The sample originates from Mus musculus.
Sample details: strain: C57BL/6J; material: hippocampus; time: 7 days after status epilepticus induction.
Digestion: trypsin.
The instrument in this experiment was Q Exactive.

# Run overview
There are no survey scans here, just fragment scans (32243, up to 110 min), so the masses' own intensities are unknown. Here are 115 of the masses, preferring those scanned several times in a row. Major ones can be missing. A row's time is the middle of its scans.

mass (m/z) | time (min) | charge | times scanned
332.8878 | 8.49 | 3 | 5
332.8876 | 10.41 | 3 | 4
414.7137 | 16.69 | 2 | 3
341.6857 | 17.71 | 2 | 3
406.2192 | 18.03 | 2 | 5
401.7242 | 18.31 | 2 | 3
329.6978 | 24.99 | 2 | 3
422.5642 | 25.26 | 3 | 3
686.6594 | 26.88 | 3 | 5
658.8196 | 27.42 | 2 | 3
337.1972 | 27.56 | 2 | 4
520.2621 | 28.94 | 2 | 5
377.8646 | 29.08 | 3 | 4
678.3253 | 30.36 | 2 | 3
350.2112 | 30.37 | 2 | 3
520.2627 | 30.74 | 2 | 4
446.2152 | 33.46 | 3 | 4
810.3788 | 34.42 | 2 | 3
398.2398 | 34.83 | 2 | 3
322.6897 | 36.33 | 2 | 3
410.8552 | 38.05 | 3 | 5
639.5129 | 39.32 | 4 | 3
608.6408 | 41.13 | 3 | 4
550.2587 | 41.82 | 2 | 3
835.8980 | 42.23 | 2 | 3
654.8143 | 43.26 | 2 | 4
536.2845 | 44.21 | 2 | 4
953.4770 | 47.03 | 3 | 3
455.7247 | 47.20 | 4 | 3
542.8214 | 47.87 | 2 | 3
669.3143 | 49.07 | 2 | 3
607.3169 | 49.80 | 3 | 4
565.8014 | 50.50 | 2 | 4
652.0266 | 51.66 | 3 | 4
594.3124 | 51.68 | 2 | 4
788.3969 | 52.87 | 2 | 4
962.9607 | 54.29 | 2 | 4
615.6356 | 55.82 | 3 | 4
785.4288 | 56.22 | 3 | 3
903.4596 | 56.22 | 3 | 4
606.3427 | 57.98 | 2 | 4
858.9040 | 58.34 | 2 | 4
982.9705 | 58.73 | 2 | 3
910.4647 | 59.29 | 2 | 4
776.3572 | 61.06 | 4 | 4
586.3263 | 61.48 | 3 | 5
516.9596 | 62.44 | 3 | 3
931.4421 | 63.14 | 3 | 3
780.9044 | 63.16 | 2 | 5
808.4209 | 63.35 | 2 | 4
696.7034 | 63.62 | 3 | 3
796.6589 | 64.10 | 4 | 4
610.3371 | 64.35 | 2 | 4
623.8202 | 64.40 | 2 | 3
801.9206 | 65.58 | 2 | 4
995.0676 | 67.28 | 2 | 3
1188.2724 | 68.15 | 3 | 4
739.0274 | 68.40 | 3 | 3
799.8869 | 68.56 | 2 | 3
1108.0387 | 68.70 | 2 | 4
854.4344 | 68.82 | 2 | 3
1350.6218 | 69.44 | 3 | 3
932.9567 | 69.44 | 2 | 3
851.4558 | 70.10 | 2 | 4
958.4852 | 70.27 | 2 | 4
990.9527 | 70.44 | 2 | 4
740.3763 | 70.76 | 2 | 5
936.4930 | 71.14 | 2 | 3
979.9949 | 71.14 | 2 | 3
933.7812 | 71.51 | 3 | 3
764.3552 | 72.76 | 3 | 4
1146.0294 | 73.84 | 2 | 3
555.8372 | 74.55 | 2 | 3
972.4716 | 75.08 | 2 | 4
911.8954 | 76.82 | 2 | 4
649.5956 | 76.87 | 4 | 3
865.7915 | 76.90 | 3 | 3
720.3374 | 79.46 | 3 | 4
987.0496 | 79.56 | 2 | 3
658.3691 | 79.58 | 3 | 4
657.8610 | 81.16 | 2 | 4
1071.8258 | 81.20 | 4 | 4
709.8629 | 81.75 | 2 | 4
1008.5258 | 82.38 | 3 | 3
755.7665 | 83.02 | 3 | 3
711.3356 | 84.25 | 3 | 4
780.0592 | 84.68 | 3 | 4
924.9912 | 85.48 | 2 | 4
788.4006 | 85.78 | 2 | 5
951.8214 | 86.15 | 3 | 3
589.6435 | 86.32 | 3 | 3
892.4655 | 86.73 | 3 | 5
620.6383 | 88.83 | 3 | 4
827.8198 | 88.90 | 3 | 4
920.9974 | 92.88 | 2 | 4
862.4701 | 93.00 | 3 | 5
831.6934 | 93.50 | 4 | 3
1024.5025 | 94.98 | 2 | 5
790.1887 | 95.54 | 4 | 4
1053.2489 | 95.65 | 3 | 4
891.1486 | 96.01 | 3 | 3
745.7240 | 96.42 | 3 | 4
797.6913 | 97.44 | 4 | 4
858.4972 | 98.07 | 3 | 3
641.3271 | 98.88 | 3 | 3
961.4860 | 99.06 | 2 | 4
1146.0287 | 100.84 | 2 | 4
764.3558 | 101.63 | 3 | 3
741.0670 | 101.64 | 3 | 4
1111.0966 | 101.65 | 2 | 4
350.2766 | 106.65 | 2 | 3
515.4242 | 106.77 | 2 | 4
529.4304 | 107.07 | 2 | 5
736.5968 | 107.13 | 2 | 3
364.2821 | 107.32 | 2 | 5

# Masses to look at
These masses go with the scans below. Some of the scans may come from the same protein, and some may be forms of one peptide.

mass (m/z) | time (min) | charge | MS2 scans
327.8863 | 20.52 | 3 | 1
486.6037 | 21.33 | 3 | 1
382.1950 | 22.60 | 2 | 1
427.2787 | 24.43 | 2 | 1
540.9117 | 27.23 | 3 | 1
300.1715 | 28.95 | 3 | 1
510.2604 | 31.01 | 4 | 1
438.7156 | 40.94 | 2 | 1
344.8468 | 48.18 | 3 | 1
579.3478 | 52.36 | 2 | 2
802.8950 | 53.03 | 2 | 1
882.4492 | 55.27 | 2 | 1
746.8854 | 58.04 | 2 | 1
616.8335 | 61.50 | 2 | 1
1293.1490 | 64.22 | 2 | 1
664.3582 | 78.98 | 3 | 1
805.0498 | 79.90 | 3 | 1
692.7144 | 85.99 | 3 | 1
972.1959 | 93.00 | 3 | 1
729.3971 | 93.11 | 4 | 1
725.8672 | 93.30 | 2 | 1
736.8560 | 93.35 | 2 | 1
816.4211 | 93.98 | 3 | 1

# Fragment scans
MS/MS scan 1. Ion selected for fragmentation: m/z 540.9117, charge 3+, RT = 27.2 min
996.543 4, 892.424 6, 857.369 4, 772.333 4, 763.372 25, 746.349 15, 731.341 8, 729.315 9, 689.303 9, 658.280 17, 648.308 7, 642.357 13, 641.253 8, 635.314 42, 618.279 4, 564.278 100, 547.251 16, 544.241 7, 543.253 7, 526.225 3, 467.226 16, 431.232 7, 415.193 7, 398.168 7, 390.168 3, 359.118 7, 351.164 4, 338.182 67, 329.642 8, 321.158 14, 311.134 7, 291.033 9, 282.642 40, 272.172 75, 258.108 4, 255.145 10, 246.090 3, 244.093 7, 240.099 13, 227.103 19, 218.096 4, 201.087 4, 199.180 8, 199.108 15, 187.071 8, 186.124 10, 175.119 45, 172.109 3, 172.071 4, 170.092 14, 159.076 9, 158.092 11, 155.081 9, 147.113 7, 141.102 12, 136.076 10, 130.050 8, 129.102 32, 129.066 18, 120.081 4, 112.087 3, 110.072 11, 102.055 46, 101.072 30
Top candidate: NGKDQDAEQAPEYR
ID confidence: 0.99
Marked peaks: 564.28 y4; 272.17 a3; 338.18 y2; 102.06 imm. E; 175.12 y1; 635.31 y5; 282.64 y4(2+); 101.07 imm. Q; 763.37 y6; 227.10 PE internal; 658.28 b6; 467.23 y3; 547.25 y4-NH3; 199.11 PE-CO internal; 746.35 y6-NH3; 321.16 y2-NH3; 240.10 EQ-H2O internal; 158.09 y1-NH3; 186.12 GK internal; 136.08 imm. Y; 729.32 b7; 159.08 DA-CO internal; 641.25 b6-NH3; 329.64 b6(2+); 187.07 DA internal; 398.17 b4-NH3; 244.09 DQ internal; 359.12 DQD internal; 415.19 b4; 543.25 b5; 892.42 y7; 201.09 AE internal; 258.11 EQ internal; 172.07 b2; 526.23 b5-NH3; 390.17 PEY internal; 112.09 imm. R-NH3

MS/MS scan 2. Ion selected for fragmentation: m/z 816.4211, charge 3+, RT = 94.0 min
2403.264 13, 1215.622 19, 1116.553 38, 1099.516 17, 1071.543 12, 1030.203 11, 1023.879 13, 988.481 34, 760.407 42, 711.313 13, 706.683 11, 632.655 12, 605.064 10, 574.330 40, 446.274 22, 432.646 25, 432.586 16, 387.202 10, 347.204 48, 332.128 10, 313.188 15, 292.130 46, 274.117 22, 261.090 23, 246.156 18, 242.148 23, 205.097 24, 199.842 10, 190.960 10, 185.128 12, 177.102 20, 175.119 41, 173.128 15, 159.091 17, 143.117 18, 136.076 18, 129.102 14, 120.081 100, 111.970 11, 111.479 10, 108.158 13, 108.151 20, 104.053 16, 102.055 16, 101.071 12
Top candidate: GFSILQAIMEAAVQNNWQVTAR
ID confidence: 0.99
Marked peaks: 120.08 imm. F; 347.20 y3; 292.13 b3; 760.41 y6; 175.12 y1; 574.33 y5; 1116.55 y9; 205.10 b2; 242.15 LQ internal; 261.09 ME internal; 274.12 b3-H2O; 446.27 y4; 177.10 a2; 1215.62 y10; 246.16 y2; 159.09 imm. W; 1099.52 y9-NH3; 102.06 imm. E; 104.05 imm. M; 313.19 LQA internal; 101.07 imm. Q; 185.13 AI internal; 332.13 MEA internal; 387.20 b4-H2O

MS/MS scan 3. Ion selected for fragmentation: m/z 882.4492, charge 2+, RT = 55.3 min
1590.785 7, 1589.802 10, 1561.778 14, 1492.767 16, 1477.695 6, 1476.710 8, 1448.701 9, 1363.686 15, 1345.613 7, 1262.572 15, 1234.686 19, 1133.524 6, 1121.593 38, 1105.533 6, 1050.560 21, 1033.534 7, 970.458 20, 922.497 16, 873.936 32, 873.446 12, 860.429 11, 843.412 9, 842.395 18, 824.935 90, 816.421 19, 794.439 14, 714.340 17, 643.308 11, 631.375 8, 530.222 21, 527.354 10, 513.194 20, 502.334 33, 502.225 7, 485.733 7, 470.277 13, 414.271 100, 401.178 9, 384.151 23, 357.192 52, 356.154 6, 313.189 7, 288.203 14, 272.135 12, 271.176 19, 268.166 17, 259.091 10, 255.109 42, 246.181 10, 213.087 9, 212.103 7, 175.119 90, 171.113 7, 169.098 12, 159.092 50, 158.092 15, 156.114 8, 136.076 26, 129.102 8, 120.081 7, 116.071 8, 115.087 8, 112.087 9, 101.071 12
Top candidate: DREELAQQYETILR
ID confidence: 0.99
Marked peaks: 175.12 y1; 824.94 y13(2+); 255.11 b2-NH3; 1121.59 y9; 502.33 y4; 873.94 prec-NH3(2+); 136.08 imm. Y; 384.15 b3-NH3; 1050.56 y8; 530.22 b4; 970.46 b8; 513.19 b4-NH3; 1234.69 y10; 271.18 y2-NH3; 816.42 y13-NH3(2+); 842.40 b7; 714.34 b6; 922.50 y7; 1492.77 y12; 158.09 y1-NH3; 1262.57 b10; 288.20 y2; 794.44 y6; 873.45 prec-H2O(2+); 272.14 b2; 101.07 imm. Q; 643.31 b5; 259.09 EE internal; 112.09 imm. R-NH3; 1448.70 a12; 401.18 b3; 1476.71 b12; 631.38 y5; 485.73 b8(2+); 502.23 a4; 1033.53 y8-NH3; 313.19 LAQ internal; 1345.61 b11-H2O; 1133.52 b9; 1105.53 a9

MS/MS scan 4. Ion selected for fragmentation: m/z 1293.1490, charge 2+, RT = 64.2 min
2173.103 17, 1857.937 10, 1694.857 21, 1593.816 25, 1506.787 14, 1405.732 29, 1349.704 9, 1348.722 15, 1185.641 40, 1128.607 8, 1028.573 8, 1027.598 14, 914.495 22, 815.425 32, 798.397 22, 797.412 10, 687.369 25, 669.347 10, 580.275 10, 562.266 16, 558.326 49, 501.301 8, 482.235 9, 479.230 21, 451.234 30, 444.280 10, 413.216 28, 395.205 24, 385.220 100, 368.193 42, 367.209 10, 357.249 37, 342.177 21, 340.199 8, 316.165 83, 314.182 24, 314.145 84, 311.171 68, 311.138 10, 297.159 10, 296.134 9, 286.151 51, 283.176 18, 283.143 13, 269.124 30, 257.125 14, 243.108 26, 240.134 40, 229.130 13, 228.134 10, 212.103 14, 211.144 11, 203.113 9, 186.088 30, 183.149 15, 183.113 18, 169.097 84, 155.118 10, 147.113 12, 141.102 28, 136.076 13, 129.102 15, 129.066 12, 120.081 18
Top candidate: AGGAGVPAFYTSTGYGTLVQEGGSPIK
ID confidence: 0.99
Marked peaks: 385.22 a6; 314.15 b5; 169.10 PA internal; 316.17 PAF internal; 286.15 a5; 558.33 y6; 1185.64 y12; 357.25 y3; 815.43 y8; 186.09 b3; 1405.73 y14; 141.10 PA-CO internal; 413.22 b6; 243.11 GGAG internal; 687.37 y7; 1593.82 y16; 395.21 b6-H2O; 914.50 y9; 798.40 y8-NH3; 479.23 PAFY internal; 1694.86 y17; 120.08 imm. F; 2173.10 y21; 1348.72 y13; 129.10 y1-H2O; 183.15 PI-CO internal; 1506.79 y15; 1027.60 y10; 257.13 b4; 283.14 FY-CO internal; 136.08 imm. Y; 229.13 a4; 147.11 y1; 129.07 b2; 211.14 PI internal; 228.13 VQ internal; 1857.94 y18; 311.14 FY internal; 669.35 y7-H2O; 580.28 PAFYT internal; 797.41 y16(2+); 444.28 y4; 296.13 b5-H2O; 501.30 y5; 1128.61 y11

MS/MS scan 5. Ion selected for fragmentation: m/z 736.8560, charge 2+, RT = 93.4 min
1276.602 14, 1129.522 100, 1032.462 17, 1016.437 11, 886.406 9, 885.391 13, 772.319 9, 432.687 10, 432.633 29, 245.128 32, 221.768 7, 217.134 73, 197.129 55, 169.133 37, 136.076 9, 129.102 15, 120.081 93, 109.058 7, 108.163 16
Top candidate: VPFPFLDIETC(cam)I + a sodium ion in place of a proton (+21.982 Da) (site open)
ID confidence: 0.40
Marked peaks: 1129.52 y9; 120.08 imm. F; 217.13 PF-CO internal; 197.13 b2; 169.13 a2; 245.13 PF internal; 1032.46 y8; 1276.60 y10; 885.39 y7; 772.32 y6

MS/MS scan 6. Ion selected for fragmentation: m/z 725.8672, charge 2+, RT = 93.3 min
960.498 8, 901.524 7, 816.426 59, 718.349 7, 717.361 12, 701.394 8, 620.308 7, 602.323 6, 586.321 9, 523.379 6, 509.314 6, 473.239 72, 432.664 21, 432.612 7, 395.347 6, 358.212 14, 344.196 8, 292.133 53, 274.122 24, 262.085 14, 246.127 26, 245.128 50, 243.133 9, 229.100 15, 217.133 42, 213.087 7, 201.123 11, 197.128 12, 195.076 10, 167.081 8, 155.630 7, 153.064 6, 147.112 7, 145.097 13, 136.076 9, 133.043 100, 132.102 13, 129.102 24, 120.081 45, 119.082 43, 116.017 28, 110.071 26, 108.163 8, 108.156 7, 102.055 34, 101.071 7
Top candidate: VPFPFLDIETC(cam)I
ID confidence: 0.99
Marked peaks: 133.04 imm. C(cam); 473.24 PFLD internal; 816.43 b7; 292.13 y2; 120.08 imm. F; 102.06 imm. E; 274.12 y2-H2O; 358.21 PFL internal; 132.10 y1; 717.36 prec-NH3(2+); 197.13 b2; 586.32 PFLDI internal; 344.20 b3; 701.39 b6

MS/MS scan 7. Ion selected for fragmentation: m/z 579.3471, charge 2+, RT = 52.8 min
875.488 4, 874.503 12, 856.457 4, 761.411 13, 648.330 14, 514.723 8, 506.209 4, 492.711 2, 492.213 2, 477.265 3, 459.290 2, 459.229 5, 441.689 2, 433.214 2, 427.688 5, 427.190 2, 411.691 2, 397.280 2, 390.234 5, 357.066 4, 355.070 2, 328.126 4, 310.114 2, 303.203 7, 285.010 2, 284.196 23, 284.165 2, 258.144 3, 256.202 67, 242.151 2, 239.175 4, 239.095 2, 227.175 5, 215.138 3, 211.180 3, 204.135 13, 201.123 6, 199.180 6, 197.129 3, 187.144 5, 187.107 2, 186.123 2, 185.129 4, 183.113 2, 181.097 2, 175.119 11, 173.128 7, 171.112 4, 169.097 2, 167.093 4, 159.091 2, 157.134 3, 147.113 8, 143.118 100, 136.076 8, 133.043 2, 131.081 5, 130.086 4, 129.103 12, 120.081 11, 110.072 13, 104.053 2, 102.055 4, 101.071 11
Top candidate: none found

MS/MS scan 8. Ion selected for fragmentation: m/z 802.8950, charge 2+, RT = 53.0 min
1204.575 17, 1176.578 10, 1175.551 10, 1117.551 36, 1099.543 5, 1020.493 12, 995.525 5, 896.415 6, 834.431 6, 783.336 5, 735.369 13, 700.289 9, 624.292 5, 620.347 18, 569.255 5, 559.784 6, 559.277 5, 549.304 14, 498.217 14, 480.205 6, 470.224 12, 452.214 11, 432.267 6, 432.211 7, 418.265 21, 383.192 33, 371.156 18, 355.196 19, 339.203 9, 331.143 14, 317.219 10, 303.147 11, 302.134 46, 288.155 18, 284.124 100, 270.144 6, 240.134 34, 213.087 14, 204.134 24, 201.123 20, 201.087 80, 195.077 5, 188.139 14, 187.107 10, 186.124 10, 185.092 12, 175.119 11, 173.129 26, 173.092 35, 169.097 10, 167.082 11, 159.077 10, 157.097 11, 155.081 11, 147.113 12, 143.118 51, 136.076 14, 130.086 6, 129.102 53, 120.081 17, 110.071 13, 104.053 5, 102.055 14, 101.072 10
Top candidate: AETVSPGEVDAMTLGK
ID confidence: 0.99
Marked peaks: 284.12 b3-H2O; 201.09 b2; 129.10 y1-H2O; 302.13 b3; 1117.55 y11; 173.09 a2; 383.19 b4-H2O; 173.13 TV-CO internal; 204.13 y2; 418.27 y4; 201.12 TV internal; 371.16 SPGE internal; 288.16 TVS internal; 620.35 y6; 1204.58 y12; 102.06 imm. E; 498.22 PGEVD internal; 549.30 y5; 735.37 y7; 470.22 b5-H2O; 147.11 y1; 1020.49 y10; 185.09 SP internal; 157.10 SP-CO internal; 167.08 SP-H2O internal; 155.08 PG internal; 317.22 y3; 187.11 y2-NH3; 186.12 y2-H2O; 559.78 y11(2+)+i; 130.09 y1-NH3; 834.43 y8; 270.14 TVS-H2O internal; 104.05 imm. M; 569.26 PGEVDA internal; 1099.54 y11-H2O; 624.29 b7-H2O; 559.28 y11(2+)

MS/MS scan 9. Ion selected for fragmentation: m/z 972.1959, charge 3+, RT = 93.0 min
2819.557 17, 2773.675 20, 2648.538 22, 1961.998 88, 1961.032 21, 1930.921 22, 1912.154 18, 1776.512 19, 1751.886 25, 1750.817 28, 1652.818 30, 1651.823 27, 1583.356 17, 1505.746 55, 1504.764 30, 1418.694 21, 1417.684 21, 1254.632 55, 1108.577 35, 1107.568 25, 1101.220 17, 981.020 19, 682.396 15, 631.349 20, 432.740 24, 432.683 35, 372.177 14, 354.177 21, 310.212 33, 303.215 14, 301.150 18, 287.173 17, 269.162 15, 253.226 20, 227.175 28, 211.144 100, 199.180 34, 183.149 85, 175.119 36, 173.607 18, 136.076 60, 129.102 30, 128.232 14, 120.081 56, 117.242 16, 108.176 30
Top candidate: LLSGVGIGGSIPIVFSYFSEFLAQEKR
ID confidence: 0.90
Marked peaks: 136.08 imm. Y; 120.08 imm. F; 1254.63 y10; 175.12 y1; 199.18 a2; 310.21 PIV internal; 1504.76 y12; 1652.82 y13+i; 227.18 b2; 1651.82 y13; 1107.57 y9; 1418.69 y11+i; 1961.03 y16; 1417.68 y11; 631.35 y5; 981.02 y16(2+); 301.15 SGVG internal; 303.22 y2

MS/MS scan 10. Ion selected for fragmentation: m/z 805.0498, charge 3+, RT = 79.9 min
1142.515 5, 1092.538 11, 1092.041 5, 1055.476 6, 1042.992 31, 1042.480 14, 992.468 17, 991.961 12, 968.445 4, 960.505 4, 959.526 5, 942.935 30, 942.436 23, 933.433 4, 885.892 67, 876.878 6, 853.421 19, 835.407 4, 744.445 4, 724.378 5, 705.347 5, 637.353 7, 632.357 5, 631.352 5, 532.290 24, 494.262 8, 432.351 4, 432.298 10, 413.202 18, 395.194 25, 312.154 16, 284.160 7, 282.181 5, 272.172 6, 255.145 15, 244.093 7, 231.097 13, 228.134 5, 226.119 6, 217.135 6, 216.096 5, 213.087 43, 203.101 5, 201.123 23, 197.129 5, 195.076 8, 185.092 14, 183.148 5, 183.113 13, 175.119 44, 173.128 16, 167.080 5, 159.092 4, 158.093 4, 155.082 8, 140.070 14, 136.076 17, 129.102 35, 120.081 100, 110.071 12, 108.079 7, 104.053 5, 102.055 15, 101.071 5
Top candidate: not identified

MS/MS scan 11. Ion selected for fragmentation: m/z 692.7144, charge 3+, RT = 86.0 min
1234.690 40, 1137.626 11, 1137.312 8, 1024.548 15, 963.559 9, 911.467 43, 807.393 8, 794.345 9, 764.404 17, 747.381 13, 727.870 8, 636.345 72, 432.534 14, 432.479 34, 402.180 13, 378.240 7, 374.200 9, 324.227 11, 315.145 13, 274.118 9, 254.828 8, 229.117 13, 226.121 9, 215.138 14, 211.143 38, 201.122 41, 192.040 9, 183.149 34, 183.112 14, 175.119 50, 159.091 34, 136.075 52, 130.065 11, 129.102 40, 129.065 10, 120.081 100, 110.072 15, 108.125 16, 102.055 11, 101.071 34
Top candidate: EVLSWQVPLLFQGLYQR
ID confidence: 0.99
Marked peaks: 120.08 imm. F; 636.35 y5; 136.08 imm. Y; 175.12 y1; 911.47 y7; 201.12 a2; 1234.69 y10; 211.14 PL internal; 159.09 imm. W; 183.15 PL-CO internal; 101.07 imm. Q; 764.40 y6; 1024.55 y8; 747.38 y6-NH3; 315.15 WQ internal; 229.12 b2; 324.23 PLL internal; 102.06 a1; 1137.63 y9; 274.12 SW internal

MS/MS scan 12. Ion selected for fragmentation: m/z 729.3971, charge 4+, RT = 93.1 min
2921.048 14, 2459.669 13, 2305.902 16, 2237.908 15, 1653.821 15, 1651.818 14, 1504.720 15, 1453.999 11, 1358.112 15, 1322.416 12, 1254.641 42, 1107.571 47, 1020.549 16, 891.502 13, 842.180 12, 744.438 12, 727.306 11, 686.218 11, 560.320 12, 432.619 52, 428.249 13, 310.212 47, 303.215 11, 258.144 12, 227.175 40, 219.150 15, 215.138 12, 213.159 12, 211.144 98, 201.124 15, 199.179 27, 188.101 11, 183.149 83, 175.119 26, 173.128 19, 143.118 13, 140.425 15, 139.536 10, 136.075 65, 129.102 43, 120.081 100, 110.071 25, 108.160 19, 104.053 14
The same neutral mass as scan 9, at another charge and at about the same time. Shared peaks include scan 9's b2, y1, y2, y9, y10 and y13.
Top candidate: LLSGVGIGGSIPIVFSYFSEFLAQEKR
ID confidence: 0.90
Marked peaks: 120.08 imm. F; 136.08 imm. Y; 1107.57 y9; 310.21 PIV internal; 1254.64 y10; 227.18 b2; 199.18 a2; 175.12 y1; 1020.55 y8; 1504.72 y12; 1651.82 y13; 891.50 y7; 560.32 y4; 744.44 y6; 258.14 LSG internal; 303.22 y2

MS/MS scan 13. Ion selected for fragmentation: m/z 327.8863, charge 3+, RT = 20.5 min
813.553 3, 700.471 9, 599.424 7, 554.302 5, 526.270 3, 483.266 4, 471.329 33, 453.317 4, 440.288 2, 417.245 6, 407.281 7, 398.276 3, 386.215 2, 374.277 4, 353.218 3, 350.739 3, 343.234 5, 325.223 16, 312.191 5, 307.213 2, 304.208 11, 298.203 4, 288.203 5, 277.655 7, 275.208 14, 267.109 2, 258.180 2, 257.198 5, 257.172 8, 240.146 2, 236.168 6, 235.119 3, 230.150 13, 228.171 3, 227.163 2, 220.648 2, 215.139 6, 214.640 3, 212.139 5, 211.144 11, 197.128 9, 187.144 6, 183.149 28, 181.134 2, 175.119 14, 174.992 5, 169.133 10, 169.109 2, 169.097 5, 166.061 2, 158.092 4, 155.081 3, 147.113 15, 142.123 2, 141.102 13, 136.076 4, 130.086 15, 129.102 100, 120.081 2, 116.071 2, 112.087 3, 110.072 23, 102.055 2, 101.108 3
Top candidate: APLTKPVKK
ID confidence: 0.99
Marked peaks: 129.10 y1-H2O; 471.33 y4; 325.22 KPV internal; 130.09 y1-NH3; 147.11 y1; 275.21 y2; 141.10 a2; 304.21 y8(3+); 700.47 y6; 599.42 y5; 407.28 y7(2+); 236.17 y4(2+); 312.19 PLT internal; 257.20 y2-H2O; 343.23 LTK internal; 169.10 b2; 453.32 y4-H2O; 374.28 y3; 350.74 y6(2+); 813.55 y7; 101.11 imm. K; 398.28 y7-H2O(2+); 440.29 PLTK internal; 258.18 y2-NH3

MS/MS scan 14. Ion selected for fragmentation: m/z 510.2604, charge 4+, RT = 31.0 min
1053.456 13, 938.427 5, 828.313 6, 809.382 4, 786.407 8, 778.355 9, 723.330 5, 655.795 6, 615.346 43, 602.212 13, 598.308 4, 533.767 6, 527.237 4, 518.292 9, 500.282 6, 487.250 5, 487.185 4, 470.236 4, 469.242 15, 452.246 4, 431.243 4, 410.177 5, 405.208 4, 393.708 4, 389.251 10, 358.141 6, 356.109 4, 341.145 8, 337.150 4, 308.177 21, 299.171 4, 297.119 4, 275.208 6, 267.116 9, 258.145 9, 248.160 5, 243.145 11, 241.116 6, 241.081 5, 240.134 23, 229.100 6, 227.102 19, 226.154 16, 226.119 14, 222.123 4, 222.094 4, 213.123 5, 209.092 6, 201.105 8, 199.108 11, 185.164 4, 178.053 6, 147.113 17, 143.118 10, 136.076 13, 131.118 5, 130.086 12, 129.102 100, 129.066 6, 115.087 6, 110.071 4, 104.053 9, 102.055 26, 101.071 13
Top candidate: KEPKPEPMEEDLPENKK
ID confidence: 0.99
Marked peaks: 129.10 y1-H2O; 615.35 y5; 102.06 imm. E; 240.13 b2-H2O; 308.18 y5(2+); 147.11 y1; 469.24 b8(2+); 602.21 PMEED internal; 130.09 y1-NH3; 389.25 y3; 104.05 imm. M; 518.29 y4; 258.15 b2; 341.15 PEN internal; 358.14 EPM internal; 655.80 b11(2+); 533.77 b9(2+); 241.12 b2-NH3; 275.21 y2; 500.28 y4-H2O; 487.19 EPME internal; 299.17 y5-H2O(2+)

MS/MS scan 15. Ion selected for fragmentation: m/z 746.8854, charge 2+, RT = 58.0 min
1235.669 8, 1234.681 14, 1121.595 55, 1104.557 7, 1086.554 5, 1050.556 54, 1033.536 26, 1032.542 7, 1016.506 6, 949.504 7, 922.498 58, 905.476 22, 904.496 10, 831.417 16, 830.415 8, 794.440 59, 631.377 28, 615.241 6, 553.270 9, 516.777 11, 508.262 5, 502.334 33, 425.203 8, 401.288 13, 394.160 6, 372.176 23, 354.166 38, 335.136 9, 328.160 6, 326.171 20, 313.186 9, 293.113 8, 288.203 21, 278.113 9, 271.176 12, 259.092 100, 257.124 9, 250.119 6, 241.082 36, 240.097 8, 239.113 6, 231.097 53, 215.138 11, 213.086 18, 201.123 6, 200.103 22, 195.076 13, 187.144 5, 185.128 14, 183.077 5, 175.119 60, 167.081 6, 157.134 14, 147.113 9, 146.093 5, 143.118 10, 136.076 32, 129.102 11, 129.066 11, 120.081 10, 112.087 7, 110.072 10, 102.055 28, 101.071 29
Relative to scan 3, the neutral mass is about 271.13 Da lighter. Shared peaks include that scan's y2, y4, y5, y6, y7, y8, y9 and y10. Moved by the same mass: scan 3's b4 to 259.09 (b2 here), b5 to 372.18 (b3 here).
Top candidate: EELAQQYETILR
ID confidence: 0.99
Marked peaks: 259.09 b2; 175.12 y1; 794.44 y6; 922.50 y7; 1121.60 y9; 1050.56 y8; 231.10 a2; 354.17 b3-H2O; 241.08 b2-H2O; 502.33 y4; 136.08 imm. Y; 101.07 imm. Q; 631.38 y5; 102.06 a1; 1033.54 y8-NH3; 372.18 b3; 200.10 AQ internal; 905.48 y7-NH3; 288.20 y2; 157.13 LA-CO internal; 185.13 LA internal; 1234.68 y10; 401.29 y3; 271.18 y2-NH3; 516.78 y8-H2O(2+); 215.14 TI internal; 904.50 y7-H2O; 257.12 QQ internal; 313.19 LAQ internal; 425.20 b4-H2O; 293.11 YE internal; 1104.56 y9-NH3; 1032.54 y8-H2O; 112.09 imm. R-NH3; 394.16 YET internal; 328.16 AQQ internal; 187.14 TI-CO internal

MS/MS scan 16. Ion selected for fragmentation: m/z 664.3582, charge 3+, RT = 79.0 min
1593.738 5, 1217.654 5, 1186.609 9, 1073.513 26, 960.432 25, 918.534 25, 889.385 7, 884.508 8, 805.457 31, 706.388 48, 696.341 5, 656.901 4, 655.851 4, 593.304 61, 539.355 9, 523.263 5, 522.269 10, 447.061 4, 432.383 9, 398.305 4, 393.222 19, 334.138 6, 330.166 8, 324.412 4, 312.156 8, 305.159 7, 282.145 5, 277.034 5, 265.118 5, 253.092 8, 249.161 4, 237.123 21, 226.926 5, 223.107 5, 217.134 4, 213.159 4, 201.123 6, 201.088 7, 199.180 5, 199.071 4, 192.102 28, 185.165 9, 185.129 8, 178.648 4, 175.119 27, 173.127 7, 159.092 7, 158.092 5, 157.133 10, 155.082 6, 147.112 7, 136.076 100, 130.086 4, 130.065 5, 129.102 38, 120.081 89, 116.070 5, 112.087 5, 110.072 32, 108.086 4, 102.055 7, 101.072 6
Top candidate: YTSALTHDAILVIAEAFR
ID confidence: 0.99
Marked peaks: 136.08 imm. Y; 120.08 imm. F; 593.30 y5; 706.39 y6; 110.07 imm. H; 805.46 y7; 175.12 y1; 1073.51 b10; 918.53 y8; 960.43 b9; 237.12 a2; 393.22 y3; 522.27 y4; 157.13 AL-CO internal; 185.17 LV-CO internal; 1186.61 b11; 185.13 AL internal; 253.09 HD internal; 305.16 y2-NH3; 201.09 AE internal; 102.06 imm. E; 334.14 b3-H2O; 158.09 y1-NH3; 265.12 b2; 112.09 imm. R-NH3; 213.16 LV internal

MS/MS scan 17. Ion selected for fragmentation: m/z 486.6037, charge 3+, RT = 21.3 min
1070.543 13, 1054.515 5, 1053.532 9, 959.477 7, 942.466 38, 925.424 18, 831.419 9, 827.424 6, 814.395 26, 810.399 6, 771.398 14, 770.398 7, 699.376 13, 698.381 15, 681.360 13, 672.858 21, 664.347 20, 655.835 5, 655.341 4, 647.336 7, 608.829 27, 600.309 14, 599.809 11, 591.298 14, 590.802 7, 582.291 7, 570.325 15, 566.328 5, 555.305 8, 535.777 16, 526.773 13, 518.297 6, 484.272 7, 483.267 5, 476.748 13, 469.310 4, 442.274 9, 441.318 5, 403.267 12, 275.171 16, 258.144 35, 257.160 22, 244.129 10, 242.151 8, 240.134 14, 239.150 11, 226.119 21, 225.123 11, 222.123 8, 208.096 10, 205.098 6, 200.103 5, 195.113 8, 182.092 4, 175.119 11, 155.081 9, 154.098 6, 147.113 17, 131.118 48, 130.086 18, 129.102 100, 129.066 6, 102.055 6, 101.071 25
Top candidate: QLAELETWVLQK
ID confidence: 0.90
Marked peaks: 129.10 y1-H2O; 258.14 y2-NH3; 608.83 y10(2+); 101.07 a1; 257.16 y2-H2O; 130.09 y1-NH3; 147.11 y1; 275.17 y2; 600.31 y10-NH3(2+); 1070.54 b9; 225.12 b2-NH3; 1053.53 b9-NH3; 242.15 b2; 555.31 b5; 102.06 imm. E; 469.31 y4-H2O

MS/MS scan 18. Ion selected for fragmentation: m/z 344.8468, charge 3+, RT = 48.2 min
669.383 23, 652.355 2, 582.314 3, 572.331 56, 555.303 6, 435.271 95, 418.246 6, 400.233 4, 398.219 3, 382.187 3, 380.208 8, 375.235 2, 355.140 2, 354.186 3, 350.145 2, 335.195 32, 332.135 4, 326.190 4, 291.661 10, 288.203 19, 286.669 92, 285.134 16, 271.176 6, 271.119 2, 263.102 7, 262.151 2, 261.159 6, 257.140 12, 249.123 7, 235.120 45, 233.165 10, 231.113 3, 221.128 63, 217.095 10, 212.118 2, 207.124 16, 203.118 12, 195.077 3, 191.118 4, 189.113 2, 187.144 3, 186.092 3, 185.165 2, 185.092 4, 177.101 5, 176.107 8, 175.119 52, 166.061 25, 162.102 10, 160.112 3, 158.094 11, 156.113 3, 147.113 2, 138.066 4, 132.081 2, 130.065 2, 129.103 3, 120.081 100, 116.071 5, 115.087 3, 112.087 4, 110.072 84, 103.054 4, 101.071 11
Top candidate: TFDPHFLR
ID confidence: 0.99
Marked peaks: 120.08 imm. F; 435.27 y3; 286.67 y4(2+); 110.07 imm. H; 221.13 a2; 572.33 y4; 175.12 y1; 235.12 PH internal; 335.20 y5(2+); 669.38 y5; 288.20 y2; 207.12 PH-CO internal; 285.13 HF internal; 257.14 HF-CO internal; 158.09 y1-NH3; 233.17 FL-CO internal; 263.10 FD internal; 249.12 b2; 271.18 y2-NH3; 555.30 y4-NH3; 418.25 y3-NH3; 261.16 FL internal; 112.09 imm. R-NH3; 382.19 PHF internal; 398.22 HFL internal; 231.11 b2-H2O; 652.36 y5-NH3; 350.15 DPH internal

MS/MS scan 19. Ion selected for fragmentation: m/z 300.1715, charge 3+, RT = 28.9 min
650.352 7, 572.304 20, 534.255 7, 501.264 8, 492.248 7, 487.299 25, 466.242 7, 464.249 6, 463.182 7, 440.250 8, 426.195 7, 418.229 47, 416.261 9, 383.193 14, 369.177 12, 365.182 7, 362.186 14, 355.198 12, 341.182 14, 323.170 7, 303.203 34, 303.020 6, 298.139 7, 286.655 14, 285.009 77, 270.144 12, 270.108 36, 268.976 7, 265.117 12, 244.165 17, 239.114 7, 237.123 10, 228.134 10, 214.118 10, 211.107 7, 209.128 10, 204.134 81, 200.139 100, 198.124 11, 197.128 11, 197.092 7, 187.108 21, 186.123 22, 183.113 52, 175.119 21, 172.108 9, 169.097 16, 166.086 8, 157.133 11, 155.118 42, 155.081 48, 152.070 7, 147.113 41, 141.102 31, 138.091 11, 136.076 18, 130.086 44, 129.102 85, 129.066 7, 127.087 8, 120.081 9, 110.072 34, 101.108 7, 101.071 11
Top candidate: KTPAEQPK
ID confidence: 0.80
Also possible: PGDLVGVNK (0.10)
The fragments do not clearly separate these candidates.
Marked peaks (top candidate): 129.10 y1-H2O; 130.09 y1-NH3; 147.11 y1; 572.30 y5; 244.17 y2; 286.66 y5(2+); 355.20 y3-NH3; 101.07 imm. Q; 501.26 y4; 101.11 a1

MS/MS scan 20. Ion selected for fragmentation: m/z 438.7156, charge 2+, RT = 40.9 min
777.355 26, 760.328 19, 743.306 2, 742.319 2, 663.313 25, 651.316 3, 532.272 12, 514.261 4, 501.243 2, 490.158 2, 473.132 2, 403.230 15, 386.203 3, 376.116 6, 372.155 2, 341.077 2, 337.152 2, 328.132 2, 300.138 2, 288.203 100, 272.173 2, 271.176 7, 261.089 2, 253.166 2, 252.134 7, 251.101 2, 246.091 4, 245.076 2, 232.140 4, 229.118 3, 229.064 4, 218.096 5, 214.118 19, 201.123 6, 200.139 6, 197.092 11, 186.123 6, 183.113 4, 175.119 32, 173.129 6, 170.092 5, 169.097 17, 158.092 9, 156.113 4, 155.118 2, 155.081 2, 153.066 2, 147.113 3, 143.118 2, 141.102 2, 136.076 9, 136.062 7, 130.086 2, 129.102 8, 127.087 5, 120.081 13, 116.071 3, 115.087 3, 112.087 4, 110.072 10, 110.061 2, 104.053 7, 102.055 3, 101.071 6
Top candidate: VNMEDLR
ID confidence: 0.99
Marked peaks: 288.20 y2; 175.12 y1; 777.36 y6; 663.31 y5; 760.33 y6-NH3; 214.12 b2; 403.23 y3; 532.27 y4; 197.09 b2-NH3; 158.09 y1-NH3; 271.18 y2-NH3; 104.05 imm. M; 201.12 DL-CO internal; 376.12 MED internal; 186.12 a2; 218.10 NM-CO internal; 112.09 imm. R-NH3; 246.09 NM internal; 514.26 y4-H2O; 102.06 imm. E; 386.20 y3-NH3; 229.12 DL internal; 261.09 ME internal; 245.08 ED internal; 490.16 NMED internal; 328.13 b3-NH3

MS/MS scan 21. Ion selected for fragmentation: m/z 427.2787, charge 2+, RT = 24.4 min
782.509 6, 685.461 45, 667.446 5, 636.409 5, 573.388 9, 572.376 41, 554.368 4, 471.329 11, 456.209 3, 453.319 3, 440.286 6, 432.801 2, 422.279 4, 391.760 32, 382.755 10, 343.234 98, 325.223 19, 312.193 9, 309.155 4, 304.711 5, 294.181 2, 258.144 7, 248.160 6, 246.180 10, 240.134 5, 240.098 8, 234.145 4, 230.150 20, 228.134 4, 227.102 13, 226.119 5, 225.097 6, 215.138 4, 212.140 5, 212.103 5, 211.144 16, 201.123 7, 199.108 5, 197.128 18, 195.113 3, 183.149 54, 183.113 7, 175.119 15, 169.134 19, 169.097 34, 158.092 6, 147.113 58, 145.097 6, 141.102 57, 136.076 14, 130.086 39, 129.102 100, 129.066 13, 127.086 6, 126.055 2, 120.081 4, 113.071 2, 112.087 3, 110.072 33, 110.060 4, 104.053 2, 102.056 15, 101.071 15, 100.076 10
Relative to scan 13, this peptide measures about 128.09 Da lighter. The peaks in common include that scan's b2 and y1. Moved by the same mass: that scan's y3 to 246.18 (y2 here), y4 to 343.23 (y3 here), y5 to 471.33 (y4 here), y6 to 572.38 (y5 here), y7 to 685.46 (y6 here).
Top candidate: APLTKPVK
ID confidence: 0.99
Marked peaks: 129.10 y1-H2O; 343.23 y3; 147.11 y1; 141.10 a2; 183.15 PL-CO internal; 685.46 y6; 572.38 y5; 130.09 y1-NH3; 169.10 b2; 391.76 y7(2+); 230.15 TK internal; 169.13 PV-CO internal; 325.22 y3-H2O; 197.13 PV internal; 211.14 PL internal; 471.33 y4; 382.76 y7-H2O(2+); 246.18 y2; 312.19 PLT internal; 782.51 y7; 440.29 PLTK internal; 667.45 y6-H2O; 212.14 TK-H2O internal; 636.41 PLTKPV internal; 554.37 y5-H2O; 215.14 LT internal; 453.32 y4-H2O; 294.18 PLT-H2O internal

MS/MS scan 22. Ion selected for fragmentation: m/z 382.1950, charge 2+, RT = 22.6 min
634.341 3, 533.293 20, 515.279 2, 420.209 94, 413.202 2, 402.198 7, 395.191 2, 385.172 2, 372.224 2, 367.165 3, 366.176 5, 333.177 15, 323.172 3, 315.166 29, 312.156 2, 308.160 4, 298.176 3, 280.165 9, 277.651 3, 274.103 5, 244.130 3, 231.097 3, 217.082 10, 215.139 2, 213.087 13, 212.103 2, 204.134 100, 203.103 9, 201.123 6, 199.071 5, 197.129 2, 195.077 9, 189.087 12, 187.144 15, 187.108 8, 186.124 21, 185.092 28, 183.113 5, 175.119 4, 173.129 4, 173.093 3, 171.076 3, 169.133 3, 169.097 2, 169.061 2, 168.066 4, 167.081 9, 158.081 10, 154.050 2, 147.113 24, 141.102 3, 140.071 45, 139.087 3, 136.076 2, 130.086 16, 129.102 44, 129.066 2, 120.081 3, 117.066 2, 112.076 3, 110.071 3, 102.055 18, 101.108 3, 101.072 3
Top candidate: ETISEGK
ID confidence: 0.99
Marked peaks: 204.13 y2; 420.21 y4; 129.10 y1-H2O; 315.17 y3-H2O; 147.11 y1; 186.12 y2-H2O; 533.29 y5; 102.06 a1; 130.09 y1-NH3; 187.14 TI-CO internal; 333.18 y3; 213.09 b2-H2O; 189.09 SE-CO internal; 217.08 SE internal; 203.10 a2; 187.11 y2-NH3; 402.20 y4-H2O; 201.12 IS internal; 183.11 IS-H2O internal; 274.10 SEG internal; 199.07 SE-H2O internal; 173.13 IS-CO internal; 634.34 y6; 101.11 imm. K; 231.10 b2; 515.28 y5-H2O; 215.14 TI internal; 413.20 b4-H2O; 197.13 TI-H2O internal

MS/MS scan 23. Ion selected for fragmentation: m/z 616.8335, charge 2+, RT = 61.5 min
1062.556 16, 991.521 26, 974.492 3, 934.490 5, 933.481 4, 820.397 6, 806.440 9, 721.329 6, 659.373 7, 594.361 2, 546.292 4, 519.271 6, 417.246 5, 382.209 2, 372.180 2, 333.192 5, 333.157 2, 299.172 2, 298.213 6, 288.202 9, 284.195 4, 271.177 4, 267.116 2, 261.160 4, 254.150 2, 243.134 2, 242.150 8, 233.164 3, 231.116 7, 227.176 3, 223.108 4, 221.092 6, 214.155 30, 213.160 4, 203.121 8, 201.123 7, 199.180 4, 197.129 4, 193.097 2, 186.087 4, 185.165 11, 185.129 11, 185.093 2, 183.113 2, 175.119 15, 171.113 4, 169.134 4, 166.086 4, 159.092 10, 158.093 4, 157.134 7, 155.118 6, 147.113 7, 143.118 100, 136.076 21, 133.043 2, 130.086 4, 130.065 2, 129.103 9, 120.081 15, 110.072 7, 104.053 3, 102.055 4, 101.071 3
Top candidate: (cam)-LAGQFLEELR
ID confidence: 0.85
Marked peaks: 143.12 a1; 214.16 a2; 991.52 y8; 1062.56 y9; 120.08 imm. F; 175.12 y1; 288.20 y2; 806.44 y6; 242.15 b2; 659.37 y5; 934.49 y7; 417.25 y3; 171.11 b1; 102.06 imm. E; 546.29 y4; 271.18 a3; 186.09 GQ internal; 158.09 y1-NH3; 261.16 FL internal; 233.16 FL-CO internal; 101.07 imm. Q; 974.49 y8-NH3; 299.17 b3; 333.16 GQF internal; 243.13 LE internal

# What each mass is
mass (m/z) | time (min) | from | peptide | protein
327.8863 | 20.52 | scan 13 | APLTKPVKK | Cend1
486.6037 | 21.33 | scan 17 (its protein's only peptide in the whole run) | QLAELETWVLQK | Setdb1 (rests on one peptide)
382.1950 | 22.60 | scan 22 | ETISEGK | Mog
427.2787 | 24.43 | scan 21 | APLTKPVK | Cend1
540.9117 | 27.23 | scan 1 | NGKDQDAEQAPEYR | Mog
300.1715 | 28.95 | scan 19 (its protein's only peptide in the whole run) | KTPAEQPK (uncertain) | Asxl2, if the peptide is right (rests on one peptide)
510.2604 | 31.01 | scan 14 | KEPKPEPMEEDLPENKK | Stip1
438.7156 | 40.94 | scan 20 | VNMEDLR | Septin11 (or a close relative)
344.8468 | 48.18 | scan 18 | TFDPHFLR | Mog
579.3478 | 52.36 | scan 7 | unassigned | -
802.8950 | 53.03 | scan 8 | AETVSPGEVDAMTLGK | Gprin1
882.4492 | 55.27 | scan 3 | DREELAQQYETILR | Sv2a
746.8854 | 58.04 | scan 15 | EELAQQYETILR | Sv2a
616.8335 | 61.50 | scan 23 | (cam)-LAGQFLEELR | Mog
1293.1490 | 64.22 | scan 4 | AGGAGVPAFYTSTGYGTLVQEGGSPIK | Oxct1
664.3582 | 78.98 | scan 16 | YTSALTHDAILVIAEAFR | Gria3
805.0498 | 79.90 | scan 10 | unassigned | -
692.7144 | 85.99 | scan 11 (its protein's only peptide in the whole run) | EVLSWQVPLLFQGLYQR | Sidt1 (rests on one peptide)
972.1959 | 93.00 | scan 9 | LLSGVGIGGSIPIVFSYFSEFLAQEKR | Sv2a
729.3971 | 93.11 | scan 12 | LLSGVGIGGSIPIVFSYFSEFLAQEKR | Sv2a
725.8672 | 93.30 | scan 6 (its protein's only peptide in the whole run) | VPFPFLDIETC(cam)I | Slc1a2 (rests on one peptide)
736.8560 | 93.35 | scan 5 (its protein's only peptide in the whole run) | VPFPFLDIETC(cam)I + a sodium ion in place of a proton (+21.982 Da) (site open) (only a guess) | Slc1a2, if the peptide is right (rests on one peptide)
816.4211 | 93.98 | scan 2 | GFSILQAIMEAAVQNNWQVTAR | Gria3

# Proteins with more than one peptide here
- Scans 1, 18, 22 and 23: 4 peptides of Myelin-oligodendrocyte glycoprotein (Mog, Q61885). These scans cover residues 81-94, 102-108, 195-202 and 234-243 of its 246 residues.
- Scans 2 and 16: 2 peptides of Glutamate receptor 3 (Gria3, Q9Z2W9). These scans cover residues 164-185 and 299-316 of its 888 residues.
- Scans 3, 9, 12 and 15: 3 peptides of Synaptic vesicle glycoprotein 2A (Sv2a, Q9JIS5). These scans cover residues 144-157 and 263-289 of its 742 residues.
- Scans 13 and 21: 2 peptides of Cell cycle exit and neuronal differentiation protein 1 (Cend1, Q9JKC6). These scans cover residues 34-42 of its 149 residues.